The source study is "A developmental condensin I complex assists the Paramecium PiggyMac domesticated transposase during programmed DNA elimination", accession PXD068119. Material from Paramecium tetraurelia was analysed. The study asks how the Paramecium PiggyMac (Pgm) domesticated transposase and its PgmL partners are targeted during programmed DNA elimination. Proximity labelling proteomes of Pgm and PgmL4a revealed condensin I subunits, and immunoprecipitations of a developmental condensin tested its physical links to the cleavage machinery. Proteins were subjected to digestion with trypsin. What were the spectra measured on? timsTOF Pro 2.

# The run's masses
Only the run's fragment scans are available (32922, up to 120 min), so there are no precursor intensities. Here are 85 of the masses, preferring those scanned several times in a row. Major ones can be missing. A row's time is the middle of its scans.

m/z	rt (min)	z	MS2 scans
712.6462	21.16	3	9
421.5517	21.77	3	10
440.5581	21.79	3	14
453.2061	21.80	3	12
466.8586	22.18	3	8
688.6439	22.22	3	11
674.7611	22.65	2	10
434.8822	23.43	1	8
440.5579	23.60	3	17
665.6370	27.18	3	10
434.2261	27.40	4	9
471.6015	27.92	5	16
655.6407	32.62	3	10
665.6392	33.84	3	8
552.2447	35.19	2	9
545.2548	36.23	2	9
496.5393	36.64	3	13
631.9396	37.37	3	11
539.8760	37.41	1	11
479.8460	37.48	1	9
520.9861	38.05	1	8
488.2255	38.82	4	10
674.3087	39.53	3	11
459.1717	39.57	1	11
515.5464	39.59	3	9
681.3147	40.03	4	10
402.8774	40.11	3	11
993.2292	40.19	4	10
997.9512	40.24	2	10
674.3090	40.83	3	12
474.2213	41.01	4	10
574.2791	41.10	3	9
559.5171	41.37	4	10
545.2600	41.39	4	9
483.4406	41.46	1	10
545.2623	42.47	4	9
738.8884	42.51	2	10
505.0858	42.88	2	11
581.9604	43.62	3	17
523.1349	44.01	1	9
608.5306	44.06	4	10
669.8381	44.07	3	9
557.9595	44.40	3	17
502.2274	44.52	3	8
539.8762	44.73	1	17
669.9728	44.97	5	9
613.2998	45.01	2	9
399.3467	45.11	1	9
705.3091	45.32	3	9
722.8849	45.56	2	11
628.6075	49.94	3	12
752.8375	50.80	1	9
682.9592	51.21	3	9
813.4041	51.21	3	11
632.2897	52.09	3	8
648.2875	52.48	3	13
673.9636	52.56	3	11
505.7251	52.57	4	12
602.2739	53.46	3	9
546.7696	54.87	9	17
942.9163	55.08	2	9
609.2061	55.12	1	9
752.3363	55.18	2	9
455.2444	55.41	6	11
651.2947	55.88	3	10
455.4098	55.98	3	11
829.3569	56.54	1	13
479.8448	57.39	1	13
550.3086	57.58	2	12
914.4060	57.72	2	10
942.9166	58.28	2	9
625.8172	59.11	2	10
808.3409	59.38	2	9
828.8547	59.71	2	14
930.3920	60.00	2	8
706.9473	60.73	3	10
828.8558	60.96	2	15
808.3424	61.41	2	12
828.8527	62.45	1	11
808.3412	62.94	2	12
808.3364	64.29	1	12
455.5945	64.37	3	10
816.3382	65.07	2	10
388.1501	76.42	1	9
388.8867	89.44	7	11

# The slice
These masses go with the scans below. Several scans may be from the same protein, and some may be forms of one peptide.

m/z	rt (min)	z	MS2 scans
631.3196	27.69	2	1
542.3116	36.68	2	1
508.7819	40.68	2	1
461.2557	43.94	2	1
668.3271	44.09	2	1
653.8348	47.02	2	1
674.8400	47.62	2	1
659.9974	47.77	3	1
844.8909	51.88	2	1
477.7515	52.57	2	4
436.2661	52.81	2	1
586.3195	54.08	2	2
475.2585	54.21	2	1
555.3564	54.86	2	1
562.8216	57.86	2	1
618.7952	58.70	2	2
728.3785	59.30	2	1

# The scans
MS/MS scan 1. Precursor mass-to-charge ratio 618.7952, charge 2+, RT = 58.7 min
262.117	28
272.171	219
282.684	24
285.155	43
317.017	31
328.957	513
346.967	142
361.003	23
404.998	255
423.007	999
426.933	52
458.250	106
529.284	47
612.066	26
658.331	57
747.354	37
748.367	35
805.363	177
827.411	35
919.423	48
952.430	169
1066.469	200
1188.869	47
Fragment matches: [(272.171, "y2"), (285.155, "b3"), (458.250, "y3"), (529.284, "y4"), (658.331, "y5"), (805.363, "y6"), (952.430, "y7"), (1066.469, "y8")]
Candidates: {"GINFM[+15.9949]EAWPR": "very strong, 99%"}
From: BDBT FKBP like N-terminal domain-containing protein (GSPATT00002579001, A0DQ62)

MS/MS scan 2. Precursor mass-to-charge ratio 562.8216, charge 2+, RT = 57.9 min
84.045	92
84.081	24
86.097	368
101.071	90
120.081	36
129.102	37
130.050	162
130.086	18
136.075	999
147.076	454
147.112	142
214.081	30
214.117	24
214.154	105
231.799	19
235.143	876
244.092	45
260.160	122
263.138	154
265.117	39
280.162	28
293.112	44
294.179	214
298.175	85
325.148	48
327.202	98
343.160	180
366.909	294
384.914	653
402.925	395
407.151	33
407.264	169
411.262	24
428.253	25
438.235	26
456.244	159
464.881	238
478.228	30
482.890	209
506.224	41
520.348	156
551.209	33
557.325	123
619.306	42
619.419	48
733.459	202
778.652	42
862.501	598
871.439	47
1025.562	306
Fragment matches: [(84.045, "imm(E-H2O)"), (84.081, "imm(K-NH3)"), (86.097, "imm(L/I)"), (120.081, "imm(F)"), (129.102, "y1-H2O"), (130.086, "y1-NH3"), (136.075, "imm(Y)"), (147.112, "y1"), (214.117, "NV internal"), (235.143, "a2"), (244.092, "EN internal"), (263.138, "b2"), (265.117, "YE-CO internal"), (293.112, "YE internal"), (294.179, "y2"), (325.148, "ENV-H2O internal"), (327.202, "NVI internal"), (343.160, "ENV internal"), (407.264, "y3"), (456.244, "ENVI internal"), (478.228, "a4"), (506.224, "b4"), (520.348, "y4"), (619.419, "y5"), (733.459, "y6"), (862.501, "y7"), (1025.562, "y8")]
Candidates: {"VYENVIIFK": "very strong, 99%"}
From: BDBT FKBP like N-terminal domain-containing protein (GSPATT00002579001, A0DQ62)

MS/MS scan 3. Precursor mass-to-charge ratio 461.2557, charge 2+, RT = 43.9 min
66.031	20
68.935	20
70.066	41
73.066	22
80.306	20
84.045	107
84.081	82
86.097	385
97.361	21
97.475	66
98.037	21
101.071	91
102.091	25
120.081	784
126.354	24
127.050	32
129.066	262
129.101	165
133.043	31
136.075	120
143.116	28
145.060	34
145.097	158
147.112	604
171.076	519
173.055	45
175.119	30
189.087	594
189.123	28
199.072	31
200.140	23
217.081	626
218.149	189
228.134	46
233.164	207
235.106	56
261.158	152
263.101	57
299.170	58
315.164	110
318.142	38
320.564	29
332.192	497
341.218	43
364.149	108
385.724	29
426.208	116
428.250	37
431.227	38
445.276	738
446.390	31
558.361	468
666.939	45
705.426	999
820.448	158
Fragment matches: [(84.081, "imm(K-NH3)"), (86.097, "imm(L/I)"), (120.081, "imm(F)"), (129.101, "y1-H2O"), (147.112, "y1"), (189.087, "a2"), (199.072, "b2-H2O"), (200.140, "y2-H2O"), (217.081, "b2"), (218.149, "y2"), (228.134, "LN internal"), (233.164, "FL-CO internal"), (235.106, "DF-CO internal"), (261.158, "FL internal"), (263.101, "DF internal"), (299.170, "LNA internal"), (315.164, "y3-NH3"), (332.192, "y3"), (341.218, "LLN internal"), (364.149, "b3"), (428.250, "y4-NH3"), (445.276, "y4"), (558.361, "y5"), (705.426, "y6"), (820.448, "y7")]
Candidates: {"TDFLLNAK": "very strong, 99%"}
From: FAD/NAD(P)-binding domain-containing protein (GSPATT00031271001, A0BR74)

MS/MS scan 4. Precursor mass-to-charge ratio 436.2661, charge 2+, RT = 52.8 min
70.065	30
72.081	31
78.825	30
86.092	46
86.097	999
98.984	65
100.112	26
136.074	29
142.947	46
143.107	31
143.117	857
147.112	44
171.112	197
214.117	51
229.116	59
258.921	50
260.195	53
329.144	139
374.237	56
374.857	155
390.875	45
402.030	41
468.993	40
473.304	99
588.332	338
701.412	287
Fragment matches: [(72.081, "imm(V)"), (86.097, "imm(L/I)"), (143.117, "a2"), (147.112, "y1"), (171.112, "b2"), (214.117, "VN internal"), (229.116, "LD internal"), (260.195, "y2"), (329.144, "DVN internal"), (374.237, "y3"), (473.304, "y4"), (588.332, "y5"), (701.412, "y6")]
Candidates: {"GLLDVNIK": "very strong, 99%"}
From: FAD/NAD(P)-binding domain-containing protein (GSPATT00031271001, A0BR74)

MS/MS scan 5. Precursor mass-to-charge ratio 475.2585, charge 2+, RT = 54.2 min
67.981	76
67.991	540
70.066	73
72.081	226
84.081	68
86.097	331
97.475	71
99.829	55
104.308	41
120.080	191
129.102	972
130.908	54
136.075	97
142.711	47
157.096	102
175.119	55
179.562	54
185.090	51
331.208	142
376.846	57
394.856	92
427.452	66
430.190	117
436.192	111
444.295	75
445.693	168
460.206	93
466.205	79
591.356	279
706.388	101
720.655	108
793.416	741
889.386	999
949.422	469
Fragment matches: [(72.081, "imm(V)"), (86.097, "imm(L/I)"), (120.080, "imm(F)"), (129.102, "a2"), (157.096, "b2"), (175.119, "y1"), (331.208, "y3"), (444.295, "y4"), (591.356, "y5"), (706.388, "y6"), (793.416, "y7")]
Candidates: {"GVSDFLGVR": "very strong, 99%"}
From: Small ribosomal subunit protein uS12m (RPS12, P15755)

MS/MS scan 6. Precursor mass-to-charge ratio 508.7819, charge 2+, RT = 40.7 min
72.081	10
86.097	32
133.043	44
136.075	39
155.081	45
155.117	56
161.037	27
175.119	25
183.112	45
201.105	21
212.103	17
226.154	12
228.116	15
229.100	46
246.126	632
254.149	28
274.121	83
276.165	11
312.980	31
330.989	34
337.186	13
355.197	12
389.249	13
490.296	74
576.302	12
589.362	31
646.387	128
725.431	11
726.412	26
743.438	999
Fragment matches: [(72.081, "imm(V)"), (86.097, "imm(L/I)"), (133.043, "a1"), (155.081, "PG internal"), (175.119, "y1"), (246.126, "a2"), (254.149, "PGV internal"), (274.121, "b2"), (276.165, "y2"), (355.197, "PGVT internal"), (389.249, "y3"), (490.296, "y4"), (589.362, "y5"), (646.387, "y6"), (725.431, "y7-H2O"), (726.412, "y7-NH3"), (743.438, "y7")]
Candidates: {"C[+57.0215]LPGVTITR": "very strong, 99%"}
From: Large ribosomal subunit protein uL6 alpha-beta domain-containing protein (GSPATT00017109001, A0DI71)

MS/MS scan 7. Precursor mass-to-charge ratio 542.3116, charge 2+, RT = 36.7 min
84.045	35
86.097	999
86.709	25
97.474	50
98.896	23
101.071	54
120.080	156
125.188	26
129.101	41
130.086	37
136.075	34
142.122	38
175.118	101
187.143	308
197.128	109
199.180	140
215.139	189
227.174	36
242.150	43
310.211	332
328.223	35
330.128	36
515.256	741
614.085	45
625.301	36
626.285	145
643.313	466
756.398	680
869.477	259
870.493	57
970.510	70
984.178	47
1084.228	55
Fragment matches: [(84.045, "imm(E-H2O)"), (86.097, "imm(L/I)"), (101.071, "imm(Q)"), (175.118, "y1"), (187.143, "a2"), (197.128, "b2-H2O"), (199.180, "II-CO internal"), (215.139, "b2"), (227.174, "II internal"), (242.150, "IQ internal"), (310.211, "b3-H2O"), (328.223, "b3"), (515.256, "y4"), (625.301, "y5-H2O"), (626.285, "y5-NH3"), (643.313, "y5"), (756.398, "y6"), (869.477, "y7")]
Candidates: {"LTIIQPNER": "very strong, 99%"}
From: a variant or close relative of FAD/NAD(P)-binding domain-containing protein (GSPATT00031271001, A0BR74)

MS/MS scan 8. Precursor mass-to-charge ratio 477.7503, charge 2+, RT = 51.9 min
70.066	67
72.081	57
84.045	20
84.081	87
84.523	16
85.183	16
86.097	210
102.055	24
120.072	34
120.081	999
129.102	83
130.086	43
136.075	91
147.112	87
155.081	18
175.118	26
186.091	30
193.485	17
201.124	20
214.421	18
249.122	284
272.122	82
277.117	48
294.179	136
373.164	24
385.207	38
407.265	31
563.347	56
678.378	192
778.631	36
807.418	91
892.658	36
Fragment matches: [(72.081, "imm(V)"), (84.045, "imm(E-H2O)"), (84.081, "imm(K-NH3)"), (86.097, "imm(L/I)"), (102.055, "imm(E)"), (120.081, "imm(F)"), (129.102, "y1-H2O"), (130.086, "y1-NH3"), (147.112, "y1"), (249.122, "a2"), (272.122, "DGV internal"), (277.117, "b2"), (294.179, "y2"), (385.207, "DGVL internal"), (407.265, "y3"), (563.347, "y5"), (678.378, "y6"), (807.418, "y7")]
Candidates: {"FEDGVLFK": "very strong, 99%"}
From: DNA sliding clamp PCNA (GSPATT00024697001, A0E9J9)

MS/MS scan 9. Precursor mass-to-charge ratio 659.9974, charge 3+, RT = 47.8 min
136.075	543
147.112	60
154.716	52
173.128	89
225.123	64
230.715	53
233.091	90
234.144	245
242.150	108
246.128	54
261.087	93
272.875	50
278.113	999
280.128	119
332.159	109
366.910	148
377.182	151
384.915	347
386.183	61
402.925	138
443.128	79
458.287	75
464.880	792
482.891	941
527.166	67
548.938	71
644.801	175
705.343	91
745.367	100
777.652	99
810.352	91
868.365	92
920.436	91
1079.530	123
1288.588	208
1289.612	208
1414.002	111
Fragment matches: [(136.075, "imm(Y)"), (147.112, "y1"), (234.144, "y2"), (261.087, "b2-NH3"), (278.113, "b2"), (377.182, "b3"), (644.801, "y11^2"), (705.343, "y6"), (1288.588, "y11")]
Candidates: {"YNVISLPDNEKIQDDSK": "strong, 90%"}
From: BDBT FKBP like N-terminal domain-containing protein (GSPATT00002579001, A0DQ62)

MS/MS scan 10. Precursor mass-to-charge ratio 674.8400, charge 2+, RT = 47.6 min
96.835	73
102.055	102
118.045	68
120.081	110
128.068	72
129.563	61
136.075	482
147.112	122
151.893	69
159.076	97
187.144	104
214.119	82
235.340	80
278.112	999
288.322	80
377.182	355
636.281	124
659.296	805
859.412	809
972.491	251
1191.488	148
Fragment matches: [(102.055, "imm(E)"), (136.075, "imm(Y)"), (147.112, "y1"), (214.119, "NV internal"), (278.112, "b2"), (377.182, "b3"), (659.296, "y5"), (859.412, "y7"), (972.491, "y8")]
Candidates: {"YNVISLPD[+57.0215]NEK": "weak, 40%", "YNVISLPDNE[+57.0215]K": "very weak, 35%"}
These differ only in where the modification sits.
From: BDBT FKBP like N-terminal domain-containing protein (GSPATT00002579001, A0DQ62), if the peptide is right

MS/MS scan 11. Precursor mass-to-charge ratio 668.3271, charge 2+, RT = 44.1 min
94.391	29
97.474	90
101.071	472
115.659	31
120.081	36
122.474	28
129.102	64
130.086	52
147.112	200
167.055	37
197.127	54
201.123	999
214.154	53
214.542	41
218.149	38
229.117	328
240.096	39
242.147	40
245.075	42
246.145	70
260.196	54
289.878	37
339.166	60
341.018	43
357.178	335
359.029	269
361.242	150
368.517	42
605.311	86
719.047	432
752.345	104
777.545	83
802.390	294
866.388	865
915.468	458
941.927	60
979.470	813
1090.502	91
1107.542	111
Fragment matches: [(101.071, "imm(Q)"), (129.102, "y1-H2O"), (130.086, "y1-NH3"), (147.112, "y1"), (201.123, "a2"), (214.154, "LQ-CO internal"), (229.117, "b2"), (242.147, "LQ internal"), (245.075, "DE internal"), (260.196, "y2"), (339.166, "b3-H2O"), (357.178, "b3"), (361.242, "y3"), (605.311, "y5"), (752.345, "y6"), (802.390, "y7-CH4SO"), (866.388, "y7"), (915.468, "y8-CH4SO"), (979.470, "y8"), (1090.502, "y9-NH3")]
Candidates: {"DLQINM[+15.9949]DETLK": "very strong, 99%"}
From: BDBT FKBP like N-terminal domain-containing protein (GSPATT00002579001, A0DQ62)

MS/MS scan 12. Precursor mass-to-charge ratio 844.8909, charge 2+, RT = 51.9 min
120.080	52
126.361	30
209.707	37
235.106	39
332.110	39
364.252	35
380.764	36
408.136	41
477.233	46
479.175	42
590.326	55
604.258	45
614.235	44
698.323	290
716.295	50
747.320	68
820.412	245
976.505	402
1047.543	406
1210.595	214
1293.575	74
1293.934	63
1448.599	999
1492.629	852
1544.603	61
Fragment matches: [(120.080, "imm(F)"), (235.106, "b2"), (332.110, "SDE internal"), (408.136, "DEY internal"), (477.233, "y5"), (479.175, "b4"), (590.326, "y6"), (820.412, "y8"), (976.505, "y10"), (1047.543, "y11"), (1210.595, "y12")]
Candidates: {"FSDEYAGVTELGTSGR": "strong, 90%"}
From: Uncharacterized protein (GSPATT00005337001, A0BPX0)

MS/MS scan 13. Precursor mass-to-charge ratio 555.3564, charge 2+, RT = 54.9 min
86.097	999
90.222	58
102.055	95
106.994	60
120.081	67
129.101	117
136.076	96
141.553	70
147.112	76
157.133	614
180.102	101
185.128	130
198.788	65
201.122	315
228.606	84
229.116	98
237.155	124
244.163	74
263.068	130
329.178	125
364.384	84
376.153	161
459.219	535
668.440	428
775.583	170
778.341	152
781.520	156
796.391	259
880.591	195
Fragment matches: [(86.097, "imm(L/I)"), (329.178, "b3"), (668.440, "b6"), (781.520, "y7"), (880.591, "y8")]
Candidates: {"TQVIILAPVR": "strong, 90%"}
From: RNA helicase (GSPATT00012605001, A0D232)

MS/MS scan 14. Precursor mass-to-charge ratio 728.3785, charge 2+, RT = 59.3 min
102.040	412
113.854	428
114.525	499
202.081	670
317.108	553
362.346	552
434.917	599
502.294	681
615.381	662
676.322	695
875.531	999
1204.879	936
Fragment matches: [(202.081, "b2"), (317.108, "b3"), (502.294, "y4"), (615.381, "y5"), (875.531, "y7")]
Candidates: {"SNDTYFIIQQVK": "strong, 90%"}
From: Ricin B lectin domain-containing protein (GSPATT00011813001, A0CZM3)

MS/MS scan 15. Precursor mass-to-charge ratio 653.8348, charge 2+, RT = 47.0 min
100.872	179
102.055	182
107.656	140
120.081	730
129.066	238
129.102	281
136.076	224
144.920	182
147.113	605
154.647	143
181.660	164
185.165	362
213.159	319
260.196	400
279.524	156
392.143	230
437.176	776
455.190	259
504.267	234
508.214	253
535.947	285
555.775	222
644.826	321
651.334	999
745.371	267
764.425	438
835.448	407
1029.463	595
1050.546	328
Fragment matches: [(102.055, "imm(E)"), (120.081, "imm(F)"), (129.102, "y1-H2O"), (147.113, "y1"), (260.196, "y2"), (392.143, "FED internal"), (455.190, "b4-NH3"), (504.267, "y4"), (644.826, "parent-H2O^2"), (651.334, "y5"), (764.425, "y6"), (835.448, "y7"), (1029.463, "b9-H2O"), (1050.546, "y9")]
Candidates: {"QQNTAIFEDIK": "very strong, 99%"}
From: a variant or close relative of FAD/NAD(P)-binding domain-containing protein (GSPATT00031271001, A0BR74)

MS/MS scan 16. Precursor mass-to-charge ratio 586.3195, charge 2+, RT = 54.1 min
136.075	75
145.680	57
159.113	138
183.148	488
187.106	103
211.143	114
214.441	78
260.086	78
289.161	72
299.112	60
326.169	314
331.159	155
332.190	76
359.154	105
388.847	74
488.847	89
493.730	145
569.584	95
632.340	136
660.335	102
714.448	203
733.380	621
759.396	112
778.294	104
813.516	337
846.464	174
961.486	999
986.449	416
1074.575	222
Fragment matches: [(183.148, "a2"), (211.143, "b2"), (289.161, "y2"), (326.169, "b3"), (632.340, "y5"), (733.380, "y6"), (846.464, "y7"), (961.486, "y8"), (1074.575, "y9")]
Candidates: {"PLDLTTLENR": "very strong, 99%"}
From: BDBT FKBP like N-terminal domain-containing protein (GSPATT00002579001, A0DQ62)

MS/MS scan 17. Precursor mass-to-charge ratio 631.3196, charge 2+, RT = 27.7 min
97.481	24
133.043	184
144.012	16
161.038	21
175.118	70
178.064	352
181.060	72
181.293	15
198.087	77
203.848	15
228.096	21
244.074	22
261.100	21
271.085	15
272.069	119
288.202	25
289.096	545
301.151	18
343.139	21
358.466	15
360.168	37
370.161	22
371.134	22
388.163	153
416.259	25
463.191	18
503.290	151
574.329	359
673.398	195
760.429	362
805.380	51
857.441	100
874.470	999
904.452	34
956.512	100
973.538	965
Fragment matches: [(133.043, "a1"), (175.118, "y1"), (261.100, "a2"), (271.085, "b2-H2O"), (272.069, "b2-NH3"), (288.202, "y2"), (289.096, "b2"), (301.151, "VNS internal"), (360.168, "a3"), (371.134, "b3-NH3"), (388.163, "b3"), (416.259, "y3"), (503.290, "y4"), (574.329, "y5"), (673.398, "y6"), (760.429, "y7"), (857.441, "y8-NH3"), (874.470, "y8"), (956.512, "y9-NH3"), (973.538, "y9")]
Candidates: {"C[+57.0215]QVNSVASQIR": "very strong, 99%"}
From: Large ribosomal subunit protein uL6 alpha-beta domain-containing protein (GSPATT00017109001, A0DI71)

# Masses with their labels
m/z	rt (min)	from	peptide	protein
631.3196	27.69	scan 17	C[+57.0215]QVNSVASQIR	Large ribosomal subunit protein uL6 alpha-beta domain-containing protein (A0DI71)
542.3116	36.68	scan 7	LTIIQPNER	a variant or close relative of FAD/NAD(P)-binding domain-containing protein (A0BR74)
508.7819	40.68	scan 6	C[+57.0215]LPGVTITR	Large ribosomal subunit protein uL6 alpha-beta domain-containing protein (A0DI71)
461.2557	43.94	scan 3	TDFLLNAK	FAD/NAD(P)-binding domain-containing protein (A0BR74)
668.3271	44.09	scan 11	DLQINM[+15.9949]DETLK	BDBT FKBP like N-terminal domain-containing protein (A0DQ62)
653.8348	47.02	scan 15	QQNTAIFEDIK	a variant or close relative of FAD/NAD(P)-binding domain-containing protein (A0BR74)
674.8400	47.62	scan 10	YNVISLPD[+57.0215]NEK (only a guess)	BDBT FKBP like N-terminal domain-containing protein (A0DQ62), if the peptide is right
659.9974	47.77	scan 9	YNVISLPDNEKIQDDSK	BDBT FKBP like N-terminal domain-containing protein (A0DQ62)
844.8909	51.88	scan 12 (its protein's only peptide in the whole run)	FSDEYAGVTELGTSGR	Uncharacterized protein (A0BPX0) (rests on one peptide)
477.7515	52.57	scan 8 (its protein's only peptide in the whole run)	FEDGVLFK	DNA sliding clamp PCNA (A0E9J9) (rests on one peptide)
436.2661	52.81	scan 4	GLLDVNIK	FAD/NAD(P)-binding domain-containing protein (A0BR74)
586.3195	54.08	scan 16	PLDLTTLENR	BDBT FKBP like N-terminal domain-containing protein (A0DQ62)
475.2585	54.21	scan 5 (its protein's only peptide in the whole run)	GVSDFLGVR	RPS12 (rests on one peptide)
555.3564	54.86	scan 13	TQVIILAPVR	RNA helicase (A0D232)
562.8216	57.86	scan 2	VYENVIIFK	BDBT FKBP like N-terminal domain-containing protein (A0DQ62)
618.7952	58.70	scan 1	GINFM[+15.9949]EAWPR	BDBT FKBP like N-terminal domain-containing protein (A0DQ62)
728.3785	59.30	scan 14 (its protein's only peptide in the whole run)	SNDTYFIIQQVK	Ricin B lectin domain-containing protein (A0CZM3) (rests on one peptide)

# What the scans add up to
- Scans 1, 2, 9, 11 and 16: 5 peptides of BDBT FKBP like N-terminal domain-containing protein (GSPATT00002579001, A0DQ62). These scans cover residues 21-40, 54-70, 161-170 and 200-209 of its 318 residues. Scan 10 may belong here too.
- Scans 3, 4, 7 and 15: 4 peptides of FAD/NAD(P)-binding domain-containing protein (GSPATT00031271001, A0BR74) or of its close relatives.
- Scans 6 and 17: 2 peptides of Large ribosomal subunit protein uL6 alpha-beta domain-containing protein (GSPATT00017109001, A0DI71). These scans cover residues 75-85 and 135-143 of its 196 residues.